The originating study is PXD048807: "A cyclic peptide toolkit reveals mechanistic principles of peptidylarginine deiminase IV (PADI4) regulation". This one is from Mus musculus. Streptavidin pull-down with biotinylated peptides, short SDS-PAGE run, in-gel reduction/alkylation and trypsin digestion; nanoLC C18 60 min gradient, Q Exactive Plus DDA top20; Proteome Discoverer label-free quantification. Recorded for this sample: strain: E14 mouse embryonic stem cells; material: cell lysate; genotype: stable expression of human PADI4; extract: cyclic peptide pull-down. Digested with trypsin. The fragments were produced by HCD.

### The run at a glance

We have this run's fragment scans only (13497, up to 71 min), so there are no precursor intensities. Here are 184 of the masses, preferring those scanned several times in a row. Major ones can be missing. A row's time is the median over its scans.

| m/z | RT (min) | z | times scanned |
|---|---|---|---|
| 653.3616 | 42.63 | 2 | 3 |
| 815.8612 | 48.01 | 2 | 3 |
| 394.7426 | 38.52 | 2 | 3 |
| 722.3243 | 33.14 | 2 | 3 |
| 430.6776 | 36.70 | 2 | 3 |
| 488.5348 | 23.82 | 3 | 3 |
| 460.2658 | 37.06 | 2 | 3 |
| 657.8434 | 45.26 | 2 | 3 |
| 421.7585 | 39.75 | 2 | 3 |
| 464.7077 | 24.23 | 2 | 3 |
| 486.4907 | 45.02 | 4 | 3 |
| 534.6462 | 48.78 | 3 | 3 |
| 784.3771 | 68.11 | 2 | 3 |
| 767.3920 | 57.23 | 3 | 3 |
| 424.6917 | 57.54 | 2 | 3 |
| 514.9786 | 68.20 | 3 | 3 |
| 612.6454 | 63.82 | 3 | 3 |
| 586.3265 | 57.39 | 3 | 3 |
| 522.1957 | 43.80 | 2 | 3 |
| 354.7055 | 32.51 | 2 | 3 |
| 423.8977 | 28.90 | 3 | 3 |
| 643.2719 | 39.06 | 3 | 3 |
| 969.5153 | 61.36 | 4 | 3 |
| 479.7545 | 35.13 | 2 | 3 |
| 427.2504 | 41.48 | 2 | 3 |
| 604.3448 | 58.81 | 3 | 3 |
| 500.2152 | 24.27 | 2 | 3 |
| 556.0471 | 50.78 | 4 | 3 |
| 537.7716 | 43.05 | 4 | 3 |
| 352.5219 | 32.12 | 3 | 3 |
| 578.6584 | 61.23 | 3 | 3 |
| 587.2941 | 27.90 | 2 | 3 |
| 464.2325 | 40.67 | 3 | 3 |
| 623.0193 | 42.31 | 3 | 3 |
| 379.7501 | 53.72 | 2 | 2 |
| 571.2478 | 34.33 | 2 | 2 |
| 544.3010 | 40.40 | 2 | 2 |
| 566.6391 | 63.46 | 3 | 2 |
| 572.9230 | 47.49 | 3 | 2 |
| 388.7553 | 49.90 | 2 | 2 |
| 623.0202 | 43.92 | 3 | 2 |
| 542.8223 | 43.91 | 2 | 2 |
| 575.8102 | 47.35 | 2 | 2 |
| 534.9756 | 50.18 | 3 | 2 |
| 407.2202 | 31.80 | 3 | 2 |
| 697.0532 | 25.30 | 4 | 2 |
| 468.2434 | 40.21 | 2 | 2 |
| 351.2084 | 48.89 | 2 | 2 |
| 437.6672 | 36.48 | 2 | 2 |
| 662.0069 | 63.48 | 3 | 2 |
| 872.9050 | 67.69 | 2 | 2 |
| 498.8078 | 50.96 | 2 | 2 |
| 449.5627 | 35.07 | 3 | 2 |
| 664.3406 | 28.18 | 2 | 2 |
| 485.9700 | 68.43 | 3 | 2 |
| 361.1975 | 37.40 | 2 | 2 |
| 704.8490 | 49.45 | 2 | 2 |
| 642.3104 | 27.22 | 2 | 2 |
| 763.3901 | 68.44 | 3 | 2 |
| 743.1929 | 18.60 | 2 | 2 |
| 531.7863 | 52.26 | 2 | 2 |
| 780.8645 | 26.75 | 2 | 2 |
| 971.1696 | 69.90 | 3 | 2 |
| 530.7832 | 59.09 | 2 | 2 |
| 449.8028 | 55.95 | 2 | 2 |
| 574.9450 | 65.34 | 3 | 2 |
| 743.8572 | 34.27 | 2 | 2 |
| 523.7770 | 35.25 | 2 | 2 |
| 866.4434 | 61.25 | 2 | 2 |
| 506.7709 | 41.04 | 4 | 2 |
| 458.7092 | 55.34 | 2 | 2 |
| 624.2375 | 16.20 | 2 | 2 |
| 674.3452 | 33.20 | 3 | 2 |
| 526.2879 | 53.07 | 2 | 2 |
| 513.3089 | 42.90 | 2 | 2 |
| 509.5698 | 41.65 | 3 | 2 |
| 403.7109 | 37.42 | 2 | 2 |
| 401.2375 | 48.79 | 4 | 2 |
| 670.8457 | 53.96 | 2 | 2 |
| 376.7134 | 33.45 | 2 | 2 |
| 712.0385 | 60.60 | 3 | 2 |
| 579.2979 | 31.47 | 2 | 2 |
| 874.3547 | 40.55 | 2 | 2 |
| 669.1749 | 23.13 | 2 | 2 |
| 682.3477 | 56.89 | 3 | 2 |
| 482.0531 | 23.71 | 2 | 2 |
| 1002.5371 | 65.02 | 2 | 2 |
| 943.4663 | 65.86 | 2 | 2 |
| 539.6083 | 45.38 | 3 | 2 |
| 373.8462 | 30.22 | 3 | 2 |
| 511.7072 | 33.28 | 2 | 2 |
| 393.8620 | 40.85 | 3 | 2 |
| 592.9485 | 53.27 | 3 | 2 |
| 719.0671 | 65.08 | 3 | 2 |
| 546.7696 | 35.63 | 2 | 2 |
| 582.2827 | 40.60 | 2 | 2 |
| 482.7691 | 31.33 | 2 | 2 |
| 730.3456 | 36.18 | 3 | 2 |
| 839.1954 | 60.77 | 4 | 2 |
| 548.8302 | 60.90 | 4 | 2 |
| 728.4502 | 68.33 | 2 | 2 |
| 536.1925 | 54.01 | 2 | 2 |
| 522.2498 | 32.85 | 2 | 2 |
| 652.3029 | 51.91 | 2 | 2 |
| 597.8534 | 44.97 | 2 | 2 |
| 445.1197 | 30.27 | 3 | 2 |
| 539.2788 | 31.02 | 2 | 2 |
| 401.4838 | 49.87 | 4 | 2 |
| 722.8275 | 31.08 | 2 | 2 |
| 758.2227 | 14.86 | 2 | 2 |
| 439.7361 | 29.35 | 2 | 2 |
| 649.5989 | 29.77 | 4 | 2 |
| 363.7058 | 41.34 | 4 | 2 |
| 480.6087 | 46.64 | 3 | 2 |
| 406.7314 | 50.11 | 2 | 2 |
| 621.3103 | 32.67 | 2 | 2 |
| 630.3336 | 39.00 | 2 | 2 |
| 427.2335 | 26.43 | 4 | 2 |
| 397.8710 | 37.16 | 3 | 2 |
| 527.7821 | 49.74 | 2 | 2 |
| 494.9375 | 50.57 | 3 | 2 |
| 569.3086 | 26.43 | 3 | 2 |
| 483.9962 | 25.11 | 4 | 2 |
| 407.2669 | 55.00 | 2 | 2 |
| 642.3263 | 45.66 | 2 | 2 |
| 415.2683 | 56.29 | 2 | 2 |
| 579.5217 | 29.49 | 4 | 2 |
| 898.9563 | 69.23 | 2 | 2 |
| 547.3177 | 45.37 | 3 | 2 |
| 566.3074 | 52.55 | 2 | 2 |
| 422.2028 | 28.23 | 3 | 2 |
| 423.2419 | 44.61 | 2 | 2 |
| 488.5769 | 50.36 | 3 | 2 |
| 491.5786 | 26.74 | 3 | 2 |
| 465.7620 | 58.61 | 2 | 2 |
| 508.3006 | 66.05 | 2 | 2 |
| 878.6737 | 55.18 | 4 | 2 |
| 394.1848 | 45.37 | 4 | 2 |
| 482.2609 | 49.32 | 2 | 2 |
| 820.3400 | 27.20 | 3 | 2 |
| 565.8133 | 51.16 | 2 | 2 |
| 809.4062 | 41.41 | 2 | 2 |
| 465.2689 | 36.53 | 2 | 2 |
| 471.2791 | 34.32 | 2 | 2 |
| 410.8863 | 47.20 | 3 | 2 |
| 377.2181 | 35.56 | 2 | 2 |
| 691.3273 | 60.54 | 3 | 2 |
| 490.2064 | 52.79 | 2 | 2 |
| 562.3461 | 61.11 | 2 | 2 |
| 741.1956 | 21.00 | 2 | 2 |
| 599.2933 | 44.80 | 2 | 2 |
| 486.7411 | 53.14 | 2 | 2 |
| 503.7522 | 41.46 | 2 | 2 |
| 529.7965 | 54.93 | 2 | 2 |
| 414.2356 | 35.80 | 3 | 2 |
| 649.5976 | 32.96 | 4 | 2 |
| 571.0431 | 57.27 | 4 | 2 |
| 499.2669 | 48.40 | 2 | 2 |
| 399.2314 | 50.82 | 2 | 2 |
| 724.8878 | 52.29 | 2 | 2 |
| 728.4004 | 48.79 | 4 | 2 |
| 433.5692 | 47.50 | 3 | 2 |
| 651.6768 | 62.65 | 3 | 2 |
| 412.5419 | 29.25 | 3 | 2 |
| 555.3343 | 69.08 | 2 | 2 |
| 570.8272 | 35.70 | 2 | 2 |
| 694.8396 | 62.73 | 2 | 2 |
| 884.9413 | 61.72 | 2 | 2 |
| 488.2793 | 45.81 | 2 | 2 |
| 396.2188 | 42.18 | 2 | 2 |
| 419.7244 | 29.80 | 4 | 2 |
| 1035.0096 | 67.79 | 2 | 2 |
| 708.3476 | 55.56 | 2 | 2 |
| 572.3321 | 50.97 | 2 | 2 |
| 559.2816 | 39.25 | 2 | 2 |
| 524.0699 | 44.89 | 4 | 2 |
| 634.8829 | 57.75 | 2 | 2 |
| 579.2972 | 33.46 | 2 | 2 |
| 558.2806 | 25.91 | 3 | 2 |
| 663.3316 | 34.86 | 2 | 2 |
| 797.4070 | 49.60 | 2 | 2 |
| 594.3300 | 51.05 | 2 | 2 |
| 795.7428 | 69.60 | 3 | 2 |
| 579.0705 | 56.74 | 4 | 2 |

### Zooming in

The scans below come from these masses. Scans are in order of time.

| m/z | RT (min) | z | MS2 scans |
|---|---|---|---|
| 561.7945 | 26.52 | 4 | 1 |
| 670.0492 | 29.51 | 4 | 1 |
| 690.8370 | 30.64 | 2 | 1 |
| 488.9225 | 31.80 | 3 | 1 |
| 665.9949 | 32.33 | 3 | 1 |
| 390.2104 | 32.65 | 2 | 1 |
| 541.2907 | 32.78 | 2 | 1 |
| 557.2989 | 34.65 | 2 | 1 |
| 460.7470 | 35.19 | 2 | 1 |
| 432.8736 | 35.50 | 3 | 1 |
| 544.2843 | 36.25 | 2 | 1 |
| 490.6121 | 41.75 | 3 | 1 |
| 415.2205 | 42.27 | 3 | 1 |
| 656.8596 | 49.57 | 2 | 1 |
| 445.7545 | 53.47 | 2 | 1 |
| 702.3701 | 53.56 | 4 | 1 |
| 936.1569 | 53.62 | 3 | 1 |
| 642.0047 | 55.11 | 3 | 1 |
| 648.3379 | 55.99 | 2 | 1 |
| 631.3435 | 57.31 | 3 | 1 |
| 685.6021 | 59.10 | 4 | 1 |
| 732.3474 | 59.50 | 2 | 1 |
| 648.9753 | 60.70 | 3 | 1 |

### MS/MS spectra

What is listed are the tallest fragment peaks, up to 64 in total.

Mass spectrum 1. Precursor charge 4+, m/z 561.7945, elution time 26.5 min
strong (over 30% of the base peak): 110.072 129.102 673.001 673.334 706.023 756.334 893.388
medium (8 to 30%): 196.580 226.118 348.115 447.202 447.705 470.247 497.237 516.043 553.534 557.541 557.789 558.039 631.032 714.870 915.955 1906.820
Top candidate: KVTSRPSSAPQIVHGNDHASR (strong)
What each peak is:
470.247,y4
756.334,y7
893.388,y8
447.202,y8++
673.001,y19+++
706.023,y20+++
557.541,precursor-NH3++++
226.118,int. PQ
110.072,imm(H)
447.705,y8++ 13C
557.789,precursor-NH3++++ 13C
558.039,precursor-NH3++++ 13C2
673.334,y19+++ 13C

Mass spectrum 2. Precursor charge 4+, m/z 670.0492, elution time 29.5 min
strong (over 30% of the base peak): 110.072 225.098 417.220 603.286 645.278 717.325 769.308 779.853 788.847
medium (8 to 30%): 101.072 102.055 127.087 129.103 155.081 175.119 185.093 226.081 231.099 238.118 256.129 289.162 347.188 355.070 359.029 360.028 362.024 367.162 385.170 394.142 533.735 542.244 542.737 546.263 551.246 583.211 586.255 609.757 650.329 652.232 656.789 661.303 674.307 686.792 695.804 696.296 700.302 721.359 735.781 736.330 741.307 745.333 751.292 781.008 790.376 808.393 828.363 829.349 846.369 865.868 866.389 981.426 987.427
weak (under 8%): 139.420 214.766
Top candidate: HSENDSVPSQHATVSPGTENGEQNR (very strong)
What each peak is:
175.119,y1
289.162,y2
417.220,y3
546.263,y4
603.286,y5
717.325,y6
846.369,y7
551.246,y10++
225.098,b2
583.211,b5
769.308,b7
609.757,b11++
645.278,b12++
695.804,b13++
745.333,b14++
788.847,b15++
586.255,y5-NH3
700.302,y6-NH3
828.363,y7-H2O
829.349,y7-NH3
542.244,y10-H2O++
542.737,y10-NH3++
226.081,b4-NH3++
652.232,b6-H2O
751.292,b7-H2O
686.792,b13-H2O++
736.330,b14-H2O++
779.853,b15-H2O++
127.087,int. PG-CO
155.081,int. PG
185.093,int. PS
231.099,int. TE
238.118,int. PGT-H2O
256.129,int. PGT
385.170,int. PGTE
101.072,imm(Q)
102.055,imm(E)
110.072,imm(H)

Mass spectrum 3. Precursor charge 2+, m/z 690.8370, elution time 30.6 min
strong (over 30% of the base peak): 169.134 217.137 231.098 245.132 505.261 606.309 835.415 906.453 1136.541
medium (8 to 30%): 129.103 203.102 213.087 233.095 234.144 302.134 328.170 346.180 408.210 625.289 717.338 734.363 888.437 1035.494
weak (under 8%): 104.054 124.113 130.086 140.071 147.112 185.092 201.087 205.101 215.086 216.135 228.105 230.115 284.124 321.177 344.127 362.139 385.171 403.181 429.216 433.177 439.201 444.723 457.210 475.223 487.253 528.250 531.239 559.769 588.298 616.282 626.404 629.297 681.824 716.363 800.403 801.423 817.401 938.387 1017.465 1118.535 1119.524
Top candidate: LMTEATQTPSSSK (very strong)
What each peak is:
147.112,y1
234.144,y2
321.177,y3
408.210,y4
505.261,y5
606.309,y6
734.363,y7
835.415,y8
906.453,y9
1035.494,y10
1136.541,y11
245.132,b2
346.180,b3
475.223,b4
129.103,y1-H2O
130.086,y1-NH3
216.135,y2-H2O
487.253,y5-H2O
588.298,y6-H2O
716.363,y7-H2O
717.338,y7-NH3
817.401,y8-H2O
888.437,y9-H2O
444.723,y9-H2O++
1118.535,y11-H2O
1119.524,y11-NH3
559.769,y11-H2O++
625.289,y12-H2O++
328.170,b3-H2O
457.210,b4-H2O
528.250,b5-H2O
629.297,b6-H2O
217.137,a2
185.092,int. PS
201.087,int. EA
203.102,int. TE-CO
205.101,int. MT-CO
213.087,int. TE-H2O
215.086,int. MT-H2O
230.115,int. TQ
231.098,int. TE
233.095,int. MT
284.124,int. TEA-H2O
302.134,int. TEA
344.127,int. MTE-H2O
362.139,int. MTE
403.181,int. TEAT
433.177,int. MTEA
104.054,imm(M)

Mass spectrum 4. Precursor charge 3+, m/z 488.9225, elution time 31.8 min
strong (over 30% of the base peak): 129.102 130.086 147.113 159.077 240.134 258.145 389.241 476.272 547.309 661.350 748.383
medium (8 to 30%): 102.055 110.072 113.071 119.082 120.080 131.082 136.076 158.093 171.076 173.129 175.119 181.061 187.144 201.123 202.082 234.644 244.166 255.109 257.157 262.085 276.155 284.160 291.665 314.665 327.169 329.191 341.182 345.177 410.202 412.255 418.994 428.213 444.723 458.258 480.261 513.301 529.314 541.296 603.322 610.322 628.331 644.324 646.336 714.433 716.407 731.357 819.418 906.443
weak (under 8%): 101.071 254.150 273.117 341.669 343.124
Top candidate: EKTSLSASNASLEK (very strong)
What each peak is:
147.113,y1
276.155,y2
389.241,y3
476.272,y4
547.309,y5
661.350,y6
748.383,y7
819.418,y8
906.443,y9
258.145,b2
646.336,b6
129.102,y1-H2O
130.086,y1-NH3
458.258,y4-H2O
644.324,y6-NH3
731.357,y7-NH3
444.723,y9-H2O++
240.134,b2-H2O
341.182,b3-H2O
428.213,b4-H2O
541.296,b5-H2O
628.331,b6-H2O
314.665,b6-H2O++
102.055,a1
131.082,int. SA-CO
159.077,int. SA
173.129,int. SL-CO
201.123,int. SL
202.082,int. SN
255.109,int. ASN-H2O
273.117,int. ASN

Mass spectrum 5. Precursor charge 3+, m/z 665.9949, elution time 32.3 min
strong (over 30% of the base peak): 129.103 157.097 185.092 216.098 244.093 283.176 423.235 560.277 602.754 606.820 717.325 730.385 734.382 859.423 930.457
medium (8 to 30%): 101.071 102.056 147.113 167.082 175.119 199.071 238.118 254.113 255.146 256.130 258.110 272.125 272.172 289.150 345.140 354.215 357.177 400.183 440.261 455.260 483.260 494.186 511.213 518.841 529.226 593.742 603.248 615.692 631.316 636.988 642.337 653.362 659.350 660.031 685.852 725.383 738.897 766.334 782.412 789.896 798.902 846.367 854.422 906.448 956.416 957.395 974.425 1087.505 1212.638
Top candidate: SPSQEPSAPGKAEAVGEQAR (very strong)
What each peak is:
175.119,y1
560.277,y5
659.350,y6
730.385,y7
859.423,y8
930.457,y9
1212.638,y12
606.820,y12++
642.337,y13++
685.852,y14++
734.382,y15++
798.902,y16++
906.448,y18++
636.988,y19+++
185.092,b2
272.125,b3
400.183,b4
529.226,b5
725.383,y15-H2O++
789.896,y16-H2O++
854.422,y17-NH3++
167.082,b2-H2O
254.113,b3-H2O
511.213,b5-H2O
766.334,b8-H2O
157.097,a2
216.098,int. SQ
238.118,int. PSA-H2O
256.130,int. PSA
258.110,int. QE
283.176,int. PGK
345.140,int. SQE
354.215,int. APGK
357.177,int. EAVG
483.260,int. PGKAE
101.071,imm(Q)
102.056,imm(E)

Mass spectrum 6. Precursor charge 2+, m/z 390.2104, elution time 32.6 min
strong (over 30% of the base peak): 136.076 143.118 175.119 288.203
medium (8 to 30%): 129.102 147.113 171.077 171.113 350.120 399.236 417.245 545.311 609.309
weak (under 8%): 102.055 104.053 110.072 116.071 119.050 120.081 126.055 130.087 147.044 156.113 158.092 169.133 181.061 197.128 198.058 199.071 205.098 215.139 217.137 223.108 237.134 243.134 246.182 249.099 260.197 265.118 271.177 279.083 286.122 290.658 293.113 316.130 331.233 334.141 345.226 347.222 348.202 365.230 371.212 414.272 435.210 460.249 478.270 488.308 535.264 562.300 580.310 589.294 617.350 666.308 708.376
Top candidate: AVMM(ox)AIK (very strong)
What each peak is:
147.113,y1
260.197,y2
331.233,y3
478.270,y4
609.309,y5
708.376,y6
171.113,b2
129.102,y1-H2O
130.087,y1-NH3
414.272,y4-CH4SO
545.311,y5-CH4SO
143.118,a2
350.120,int. MM(ox)A
104.053,imm(M)

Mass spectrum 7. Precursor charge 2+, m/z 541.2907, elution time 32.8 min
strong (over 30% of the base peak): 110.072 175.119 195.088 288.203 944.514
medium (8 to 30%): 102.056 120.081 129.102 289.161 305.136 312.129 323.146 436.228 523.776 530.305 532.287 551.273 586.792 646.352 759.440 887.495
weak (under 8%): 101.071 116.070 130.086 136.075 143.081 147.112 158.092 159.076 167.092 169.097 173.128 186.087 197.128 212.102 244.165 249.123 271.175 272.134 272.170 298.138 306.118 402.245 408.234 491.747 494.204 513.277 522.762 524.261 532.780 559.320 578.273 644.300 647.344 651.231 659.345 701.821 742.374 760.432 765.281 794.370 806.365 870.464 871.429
Top candidate: HGQISAAELR (very strong)
What each peak is:
175.119,y1
288.203,y2
559.320,y5
646.352,y6
759.440,y7
887.495,y8
944.514,y9
195.088,b2
323.146,b3
436.228,b4
158.092,y1-NH3
271.175,y2-NH3
870.464,y8-NH3
305.136,b3-H2O
306.118,b3-NH3
167.092,a2
408.234,a4
532.287,precursor-H2O++
532.780,precursor-NH3++
143.081,int. AA
159.076,int. SA
186.087,int. GQ
101.071,imm(Q)
102.056,imm(E)
110.072,imm(H)

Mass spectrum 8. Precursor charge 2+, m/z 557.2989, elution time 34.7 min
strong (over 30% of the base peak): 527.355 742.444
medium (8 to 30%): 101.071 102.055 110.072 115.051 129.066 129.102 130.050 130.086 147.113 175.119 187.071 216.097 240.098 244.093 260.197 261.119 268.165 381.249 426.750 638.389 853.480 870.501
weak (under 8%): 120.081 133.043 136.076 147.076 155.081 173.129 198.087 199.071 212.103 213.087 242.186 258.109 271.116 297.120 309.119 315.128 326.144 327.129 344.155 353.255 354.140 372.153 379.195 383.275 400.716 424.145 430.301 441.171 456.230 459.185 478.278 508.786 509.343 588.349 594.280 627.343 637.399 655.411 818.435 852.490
Top candidate: GGEQSQPGLLK (very strong)
What each peak is:
147.113,y1
260.197,y2
430.301,y4
527.355,y5
655.411,y6
742.444,y7
870.501,y8
115.051,b2
244.093,b3
372.153,b4
459.185,b5
129.102,y1-H2O
130.086,y1-NH3
242.186,y2-H2O
638.389,y6-NH3
852.490,y8-H2O
853.480,y8-NH3
426.750,y8-H2O++
354.140,b4-H2O
441.171,b5-H2O
216.097,a3
344.155,a4
155.081,int. PG
187.071,int. GE
240.098,int. EQ-H2O
258.109,int. EQ
268.165,int. PGL
297.120,int. GEQ-H2O
315.128,int. GEQ
381.249,int. PGLL
101.071,imm(Q)
102.055,imm(E)

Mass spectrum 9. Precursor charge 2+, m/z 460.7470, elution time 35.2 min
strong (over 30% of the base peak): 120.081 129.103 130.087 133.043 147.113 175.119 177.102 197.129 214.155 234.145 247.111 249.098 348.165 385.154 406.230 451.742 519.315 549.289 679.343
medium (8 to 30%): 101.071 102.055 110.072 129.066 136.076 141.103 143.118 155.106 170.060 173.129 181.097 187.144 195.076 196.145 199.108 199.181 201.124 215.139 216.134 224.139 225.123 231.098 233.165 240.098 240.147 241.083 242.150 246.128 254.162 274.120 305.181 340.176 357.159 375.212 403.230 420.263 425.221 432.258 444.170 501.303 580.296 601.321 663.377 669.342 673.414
Top candidate: QLC(cam)LTASK (very strong)
What each peak is:
147.113,y1
234.145,y2
305.181,y3
406.230,y4
519.315,y5
679.343,y6
340.176,y6++
242.150,b2
129.103,y1-H2O
130.087,y1-NH3
216.134,y2-H2O
501.303,y5-H2O
224.139,b2-H2O
225.123,b2-NH3
385.154,b3-NH3
669.342,b6-H2O
101.071,a1
214.155,a2
451.742,precursor-H2O++
133.043,imm(C(cam))

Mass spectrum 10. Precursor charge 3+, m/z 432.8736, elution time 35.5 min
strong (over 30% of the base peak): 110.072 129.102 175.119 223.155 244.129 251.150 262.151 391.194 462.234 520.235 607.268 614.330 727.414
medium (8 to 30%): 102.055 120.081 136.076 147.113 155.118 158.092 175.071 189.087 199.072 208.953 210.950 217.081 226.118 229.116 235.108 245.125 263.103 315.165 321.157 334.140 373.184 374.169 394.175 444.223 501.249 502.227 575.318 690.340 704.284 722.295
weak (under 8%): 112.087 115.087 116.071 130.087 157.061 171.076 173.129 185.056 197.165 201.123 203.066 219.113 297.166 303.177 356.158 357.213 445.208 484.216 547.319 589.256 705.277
Top candidate: KDFALDSEESR (very strong)
What each peak is:
175.119,y1
262.151,y2
520.235,y4
607.268,y5
722.295,y6
244.129,b2
391.194,b3
462.234,b4
575.318,b5
690.340,b6
158.092,y1-NH3
245.125,y2-NH3
502.227,y4-H2O
589.256,y5-H2O
704.284,y6-H2O
226.118,b2-H2O
373.184,b3-H2O
374.169,b3-NH3
444.223,b4-H2O
445.208,b4-NH3
175.071,int. DS-CO
185.056,int. DS-H2O
189.087,int. SE-CO
199.072,int. SE-H2O
203.066,int. DS
217.081,int. SE
219.113,int. FA
235.108,int. DF-CO
263.103,int. DF
334.140,int. DFA
102.055,imm(E)
112.087,imm(R-NH3)
120.081,imm(F)

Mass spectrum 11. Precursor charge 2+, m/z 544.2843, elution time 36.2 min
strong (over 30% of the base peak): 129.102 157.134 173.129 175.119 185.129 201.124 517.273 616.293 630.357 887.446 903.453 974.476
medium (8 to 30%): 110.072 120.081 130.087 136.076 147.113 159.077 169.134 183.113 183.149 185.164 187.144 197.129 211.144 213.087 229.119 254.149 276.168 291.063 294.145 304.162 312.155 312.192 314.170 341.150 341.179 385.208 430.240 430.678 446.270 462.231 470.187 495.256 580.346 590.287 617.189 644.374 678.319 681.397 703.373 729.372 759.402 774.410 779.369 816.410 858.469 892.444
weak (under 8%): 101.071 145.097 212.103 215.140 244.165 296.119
Top candidate: ISASLPNEEK (very strong)
What each peak is:
147.113,y1
616.293,y5
729.372,y6
816.410,y7
887.446,y8
974.476,y9
201.124,b2
129.102,y1-H2O
130.087,y1-NH3
183.113,b2-H2O
254.149,b3-H2O
341.179,b4-H2O
173.129,a2
244.165,a3
470.187,int. PNEE

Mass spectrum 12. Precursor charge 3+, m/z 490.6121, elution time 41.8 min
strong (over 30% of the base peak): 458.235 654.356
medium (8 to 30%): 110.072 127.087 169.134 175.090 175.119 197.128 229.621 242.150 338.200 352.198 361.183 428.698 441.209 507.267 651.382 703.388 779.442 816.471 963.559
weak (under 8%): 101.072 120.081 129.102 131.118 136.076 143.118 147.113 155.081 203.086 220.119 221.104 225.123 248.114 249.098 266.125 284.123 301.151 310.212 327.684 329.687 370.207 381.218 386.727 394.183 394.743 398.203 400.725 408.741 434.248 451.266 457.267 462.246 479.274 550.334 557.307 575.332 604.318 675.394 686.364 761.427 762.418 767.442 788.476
Top candidate: LQQHPVLPVPGER (very strong)
What each peak is:
175.119,y1
361.183,y3
458.235,y4
229.621,y4++
557.307,y5
654.356,y6
327.684,y6++
767.442,y7
963.559,y9
242.150,b2
370.207,b3
507.267,b4
604.318,b5
703.388,b6
352.198,b6++
816.471,b7
408.741,b7++
457.267,b8++
441.209,y4-NH3
225.123,b2-NH3
686.364,b6-NH3
479.274,a4
675.394,a6
788.476,a7
127.087,int. PG-CO
155.081,int. PG
169.134,int. PV-CO
197.128,int. PV
266.125,int. QH
284.123,int. PGE
310.212,int. PVL
394.183,int. QQH
462.246,int. QHPV
101.072,imm(Q)
110.072,imm(H)

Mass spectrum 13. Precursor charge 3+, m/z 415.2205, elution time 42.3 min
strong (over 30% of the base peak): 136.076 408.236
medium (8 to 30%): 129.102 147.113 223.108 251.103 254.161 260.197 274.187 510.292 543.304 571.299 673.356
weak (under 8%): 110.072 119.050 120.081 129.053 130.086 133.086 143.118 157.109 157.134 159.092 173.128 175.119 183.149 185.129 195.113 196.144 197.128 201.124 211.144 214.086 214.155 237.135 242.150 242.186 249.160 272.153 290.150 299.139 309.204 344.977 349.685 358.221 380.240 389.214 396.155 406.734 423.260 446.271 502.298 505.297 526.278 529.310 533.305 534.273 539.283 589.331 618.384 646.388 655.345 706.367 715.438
Top candidate: RPPGYYSYLK (very strong)
What each peak is:
147.113,y1
260.197,y2
423.260,y3
510.292,y4
673.356,y5
254.161,b2
408.236,b4
571.299,b5
129.102,y1-H2O
130.086,y1-NH3
242.186,y2-H2O
655.345,y5-H2O
237.135,b2-NH3
380.240,a4
543.304,a5
195.113,int. PP
223.108,int. YS-CO
251.103,int. YS
136.076,imm(Y)

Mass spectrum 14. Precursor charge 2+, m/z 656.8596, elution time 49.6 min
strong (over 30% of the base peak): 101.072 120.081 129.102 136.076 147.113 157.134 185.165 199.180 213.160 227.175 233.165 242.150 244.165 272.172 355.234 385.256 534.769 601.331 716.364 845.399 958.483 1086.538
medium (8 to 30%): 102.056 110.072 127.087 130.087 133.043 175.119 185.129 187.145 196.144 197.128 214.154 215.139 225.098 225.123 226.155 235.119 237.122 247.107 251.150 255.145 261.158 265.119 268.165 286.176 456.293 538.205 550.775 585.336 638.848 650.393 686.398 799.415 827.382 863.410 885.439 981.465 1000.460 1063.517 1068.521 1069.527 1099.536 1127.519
Top candidate: ILQIEDSEIPR (very strong)
What each peak is:
175.119,y1
272.172,y2
385.256,y3
601.331,y5
716.364,y6
845.399,y7
958.483,y8
1086.538,y9
227.175,b2
355.234,b3
799.415,b7
255.145,y2-NH3
827.382,y7-H2O
534.769,y9-H2O++
199.180,a2
214.154,int. LQ-CO
242.150,int. LQ
101.072,imm(Q)
102.056,imm(E)

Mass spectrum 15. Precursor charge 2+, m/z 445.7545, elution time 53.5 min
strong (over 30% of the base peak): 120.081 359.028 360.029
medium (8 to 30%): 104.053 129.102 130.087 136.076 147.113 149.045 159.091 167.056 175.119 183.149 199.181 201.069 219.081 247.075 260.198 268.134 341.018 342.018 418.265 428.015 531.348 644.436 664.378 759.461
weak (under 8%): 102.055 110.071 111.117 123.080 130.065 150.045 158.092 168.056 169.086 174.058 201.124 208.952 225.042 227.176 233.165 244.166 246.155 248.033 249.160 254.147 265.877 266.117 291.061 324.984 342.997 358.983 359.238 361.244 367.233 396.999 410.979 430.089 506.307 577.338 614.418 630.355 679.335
Top candidate: MDILGTLK (very strong)
What each peak is:
147.113,y1
260.198,y2
361.244,y3
418.265,y4
531.348,y5
644.436,y6
759.461,y7
247.075,b2
129.102,y1-H2O
130.087,y1-NH3
201.124,y4-NH3++
219.081,a2
104.053,imm(M)

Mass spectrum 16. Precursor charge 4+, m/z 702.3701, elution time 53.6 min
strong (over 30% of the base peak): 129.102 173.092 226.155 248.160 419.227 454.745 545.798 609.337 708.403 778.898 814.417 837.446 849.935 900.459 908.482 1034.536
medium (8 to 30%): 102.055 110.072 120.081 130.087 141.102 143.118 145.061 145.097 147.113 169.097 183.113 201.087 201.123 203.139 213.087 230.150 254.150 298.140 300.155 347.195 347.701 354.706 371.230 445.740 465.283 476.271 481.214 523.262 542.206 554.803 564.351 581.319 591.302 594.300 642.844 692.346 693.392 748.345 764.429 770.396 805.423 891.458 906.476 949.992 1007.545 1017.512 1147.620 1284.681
Top candidate: GSPKPAAVEAVTAAGSQHIQTLTDEVTK (very strong)
What each peak is:
147.113,y1
248.160,y2
476.271,y4
591.302,y5
692.346,y6
805.423,y7
906.476,y8
1034.536,y9
1147.620,y10
1284.681,y11
642.844,y11++
778.898,y14++
814.417,y15++
849.935,y16++
900.459,y17++
949.992,y18++
145.061,b2
609.337,b7
708.403,b8
354.706,b8++
837.446,b9
419.227,b9++
908.482,b10
454.745,b10++
1007.545,b11
554.803,b12++
129.102,y1-H2O
130.087,y1-NH3
230.150,y2-H2O
1017.512,y9-NH3
891.458,b10-NH3
445.740,b10-H2O++
545.798,b12-H2O++
581.319,b13-H2O++
141.102,int. PA-CO
145.097,int. TA-CO
169.097,int. PA
173.092,int. TA
183.113,int. VT-H2O
201.087,int. EA
201.123,int. VT
226.155,int. PK
300.155,int. AVE
465.283,int. PKPAA
564.351,int. PKPAAV
102.055,imm(E)
110.072,imm(H)

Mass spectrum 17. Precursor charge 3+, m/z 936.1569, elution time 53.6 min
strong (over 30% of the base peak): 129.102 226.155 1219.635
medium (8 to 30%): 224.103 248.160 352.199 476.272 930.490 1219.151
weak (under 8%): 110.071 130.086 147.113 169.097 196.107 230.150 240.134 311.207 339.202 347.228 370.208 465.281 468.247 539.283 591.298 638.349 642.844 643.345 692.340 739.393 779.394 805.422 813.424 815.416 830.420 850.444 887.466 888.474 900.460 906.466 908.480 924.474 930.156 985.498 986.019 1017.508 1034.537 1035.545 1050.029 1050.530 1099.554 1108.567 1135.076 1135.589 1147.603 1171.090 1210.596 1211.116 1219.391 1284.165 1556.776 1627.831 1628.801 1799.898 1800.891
The same neutral mass as scan 16, at another charge and at about the same time. The peaks in common include that scan's y5, y6, y7, y8, y9, y10, y11++ and y17++.
Top candidate: GSPKPAAVEAVTAAGSQHIQTLTDEVTK (very strong)
What each peak is:
147.113,y1
248.160,y2
347.228,y3
476.272,y4
591.298,y5
692.340,y6
805.422,y7
906.466,y8
1034.537,y9
1147.603,y10
642.844,y11++
1556.776,y14
1627.831,y15
1799.898,y17
900.460,y17++
985.498,y19++
1050.029,y20++
1099.554,y21++
1135.076,y22++
1219.151,y24++
370.208,b4
908.480,b10
830.420,b18++
1108.567,b23++
129.102,y1-H2O
130.086,y1-NH3
230.150,y2-H2O
888.474,y8-H2O
1017.508,y9-NH3
1210.596,y24-NH3++
224.103,b3-H2O
352.199,b4-H2O
930.156,precursor-H2O+++
930.490,precursor-NH3+++
169.097,int. PA
226.155,int. PK
240.134,int. PAA
339.202,int. PAAV
465.281,int. PKPAA
539.283,int. PAAVEA
110.071,imm(H)
643.345,y11++ 13C
1035.545,y9 13C
1050.530,y20++ 13C
1800.891,y17 13C

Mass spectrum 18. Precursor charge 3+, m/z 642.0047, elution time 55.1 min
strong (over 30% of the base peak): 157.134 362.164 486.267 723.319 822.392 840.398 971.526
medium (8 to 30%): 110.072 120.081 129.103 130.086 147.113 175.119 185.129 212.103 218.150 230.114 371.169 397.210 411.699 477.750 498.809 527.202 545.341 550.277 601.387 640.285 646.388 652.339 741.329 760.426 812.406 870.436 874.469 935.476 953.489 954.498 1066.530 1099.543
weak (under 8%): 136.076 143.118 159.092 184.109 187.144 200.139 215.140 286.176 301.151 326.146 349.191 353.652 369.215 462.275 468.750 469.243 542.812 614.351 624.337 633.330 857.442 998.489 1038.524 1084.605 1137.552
Top candidate: HGW(diox)NLTVLPNNTGSILR (strong)
What each peak is:
175.119,y1
545.341,y5
646.388,y6
760.426,y7
874.469,y8
971.526,y9
486.267,y9++
1084.605,y10
542.812,y10++
527.202,b4
640.285,b5
741.329,b6
371.169,b6++
840.398,b7
953.489,b8
857.442,y8-NH3
954.498,y9-NH3
477.750,y9-NH3++
723.319,b6-H2O
362.164,b6-H2O++
822.392,b7-H2O
411.699,b7-H2O++
935.476,b8-H2O
812.406,a7
184.109,int. PN-CO
187.144,int. LT-CO
212.103,int. PN
215.140,int. LT
326.146,int. PNN
110.072,imm(H)
159.092,imm(W)

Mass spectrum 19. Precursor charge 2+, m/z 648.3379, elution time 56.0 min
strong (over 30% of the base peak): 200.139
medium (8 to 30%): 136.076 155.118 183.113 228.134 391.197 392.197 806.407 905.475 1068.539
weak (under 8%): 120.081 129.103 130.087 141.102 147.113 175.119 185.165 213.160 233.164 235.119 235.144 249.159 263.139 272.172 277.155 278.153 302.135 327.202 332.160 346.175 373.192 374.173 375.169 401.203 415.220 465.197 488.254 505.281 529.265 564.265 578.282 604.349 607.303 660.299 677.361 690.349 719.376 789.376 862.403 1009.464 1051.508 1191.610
Top candidate: NIYVSDVLNMK (very strong)
What each peak is:
147.113,y1
278.153,y2
392.197,y3
505.281,y4
604.349,y5
719.376,y6
806.407,y7
905.475,y8
1068.539,y9
228.134,b2
391.197,b3
129.103,y1-H2O
130.087,y1-NH3
375.169,y3-NH3
488.254,y4-NH3
789.376,y7-NH3
1051.508,y9-NH3
374.173,b3-NH3
200.139,a2
185.165,int. VL-CO
213.160,int. VL
235.144,int. YV-CO
249.159,int. IY-CO
263.139,int. YV
277.155,int. IY
302.135,int. VSD
327.202,int. VLN
401.203,int. VSDV
415.220,int. SDVL
465.197,int. YVSD
136.076,imm(Y)

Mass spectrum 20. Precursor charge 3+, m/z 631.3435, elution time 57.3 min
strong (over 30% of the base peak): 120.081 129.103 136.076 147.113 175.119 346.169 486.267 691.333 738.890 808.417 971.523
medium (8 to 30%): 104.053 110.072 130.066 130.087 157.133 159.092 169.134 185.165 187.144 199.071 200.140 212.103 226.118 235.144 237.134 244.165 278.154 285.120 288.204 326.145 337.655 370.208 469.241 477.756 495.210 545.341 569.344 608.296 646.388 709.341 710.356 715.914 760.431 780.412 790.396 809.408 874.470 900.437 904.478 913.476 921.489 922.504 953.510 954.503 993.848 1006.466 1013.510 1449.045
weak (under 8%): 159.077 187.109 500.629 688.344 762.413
Against scan 18, the neutral mass is about 31.98 Da lighter. Shared peaks include scan 18's y1, y5, y6, y7, y8, y9 and y9++. Shifted by that mass: that scan's b4 to 495.210, b5 to 608.296, b6 to 709.341, b7 to 808.417, b8 to 921.489.
Top candidate: HGWNLTVLPNNTGSILR (very strong)
What each peak is:
175.119,y1
288.204,y2
545.341,y5
646.388,y6
760.431,y7
874.470,y8
971.523,y9
486.267,y9++
495.210,b4
608.296,b5
709.341,b6
808.417,b7
921.489,b8
953.510,y9-H2O
954.503,y9-NH3
477.756,y9-NH3++
691.333,b6-H2O
346.169,b6-H2O++
790.396,b7-H2O
780.412,a7
159.077,int. TG
212.103,int. PN
326.145,int. PNN
110.072,imm(H)
159.092,imm(W)

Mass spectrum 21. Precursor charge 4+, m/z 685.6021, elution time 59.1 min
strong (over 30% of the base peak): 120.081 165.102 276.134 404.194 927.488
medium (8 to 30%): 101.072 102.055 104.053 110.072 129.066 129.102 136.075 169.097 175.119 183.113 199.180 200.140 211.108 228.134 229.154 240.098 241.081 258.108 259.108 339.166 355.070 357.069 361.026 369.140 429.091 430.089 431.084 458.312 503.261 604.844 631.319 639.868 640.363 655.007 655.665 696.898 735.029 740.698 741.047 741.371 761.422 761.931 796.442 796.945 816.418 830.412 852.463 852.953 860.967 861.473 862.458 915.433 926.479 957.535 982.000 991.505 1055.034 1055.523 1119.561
Top candidate: FQQVQEQMEAEIAHLKQENGILR (very strong)
What each peak is:
175.119,y1
458.312,y4
957.535,y8
639.868,y11++
796.442,y14++
860.967,y15++
926.479,y16++
1055.034,y18++
276.134,b2
404.194,b3
503.261,b4
631.319,b5
852.463,y15-NH3++
982.000,y17-NH3++
259.108,b2-NH3
101.072,imm(Q)
102.055,imm(E)
104.053,imm(M)
110.072,imm(H)
120.081,imm(F)
640.363,y11++ 13C
796.945,y14++ 13C

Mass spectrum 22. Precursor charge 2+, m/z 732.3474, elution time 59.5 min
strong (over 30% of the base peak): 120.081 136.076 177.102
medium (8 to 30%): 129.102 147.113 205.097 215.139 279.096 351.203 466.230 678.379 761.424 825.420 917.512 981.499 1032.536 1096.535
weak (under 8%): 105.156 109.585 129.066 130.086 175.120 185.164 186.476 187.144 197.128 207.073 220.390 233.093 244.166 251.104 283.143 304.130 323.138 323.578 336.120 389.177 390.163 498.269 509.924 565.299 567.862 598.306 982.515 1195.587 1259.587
Top candidate: GFYDGVM(ox)LVDGFK (very strong)
What each peak is:
147.113,y1
351.203,y3
466.230,y4
565.299,y5
678.379,y6
825.420,y7
981.499,y9
1096.535,y10
1259.587,y11
205.097,b2
129.102,y1-H2O
130.086,y1-NH3
761.424,y7-CH4SO
917.512,y9-CH4SO
1032.536,y10-CH4SO
177.102,a2
251.104,int. YD-CO
279.096,int. YD
304.130,int. GVM(ox)
336.120,int. YDG
120.081,imm(F)
136.076,imm(Y)

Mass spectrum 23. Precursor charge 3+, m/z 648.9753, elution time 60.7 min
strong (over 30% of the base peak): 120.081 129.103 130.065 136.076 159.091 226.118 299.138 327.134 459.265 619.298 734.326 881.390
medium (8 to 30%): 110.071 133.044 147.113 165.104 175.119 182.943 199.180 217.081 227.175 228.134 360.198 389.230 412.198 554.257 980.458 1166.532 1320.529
Top candidate: YYVQPQWVFDC(cam)VNAR (very strong)
What each peak is:
175.119,y1
360.198,y3
459.265,y4
619.298,y5
734.326,y6
881.390,y7
980.458,y8
1166.532,y9
327.134,b2
554.257,b4
299.138,a2
226.118,int. QP
228.134,int. VQ
412.198,int. PQW
120.081,imm(F)
133.044,imm(C(cam))
136.076,imm(Y)
159.091,imm(W)

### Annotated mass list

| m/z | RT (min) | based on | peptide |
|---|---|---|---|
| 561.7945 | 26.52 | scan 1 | KVTSRPSSAPQIVHGNDHASR |
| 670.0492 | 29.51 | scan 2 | HSENDSVPSQHATVSPGTENGEQNR |
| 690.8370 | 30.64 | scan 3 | LMTEATQTPSSSK |
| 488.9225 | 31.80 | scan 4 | EKTSLSASNASLEK |
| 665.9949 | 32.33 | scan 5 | SPSQEPSAPGKAEAVGEQAR |
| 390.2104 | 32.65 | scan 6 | AVMM(ox)AIK |
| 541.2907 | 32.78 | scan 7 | HGQISAAELR |
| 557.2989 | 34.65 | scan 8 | GGEQSQPGLLK |
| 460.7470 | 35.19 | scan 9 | QLC(cam)LTASK |
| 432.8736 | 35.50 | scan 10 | KDFALDSEESR |
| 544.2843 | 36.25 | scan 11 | ISASLPNEEK |
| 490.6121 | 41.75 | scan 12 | LQQHPVLPVPGER |
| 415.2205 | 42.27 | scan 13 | RPPGYYSYLK |
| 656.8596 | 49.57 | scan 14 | ILQIEDSEIPR |
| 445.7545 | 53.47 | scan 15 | MDILGTLK |
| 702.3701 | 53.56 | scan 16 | GSPKPAAVEAVTAAGSQHIQTLTDEVTK |
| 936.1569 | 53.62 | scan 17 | GSPKPAAVEAVTAAGSQHIQTLTDEVTK |
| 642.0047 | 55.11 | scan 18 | HGW(diox)NLTVLPNNTGSILR |
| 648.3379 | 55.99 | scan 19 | NIYVSDVLNMK |
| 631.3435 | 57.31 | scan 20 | HGWNLTVLPNNTGSILR |
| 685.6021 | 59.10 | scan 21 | FQQVQEQMEAEIAHLKQENGILR |
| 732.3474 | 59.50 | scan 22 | GFYDGVM(ox)LVDGFK |
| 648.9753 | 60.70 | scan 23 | YYVQPQWVFDC(cam)VNAR |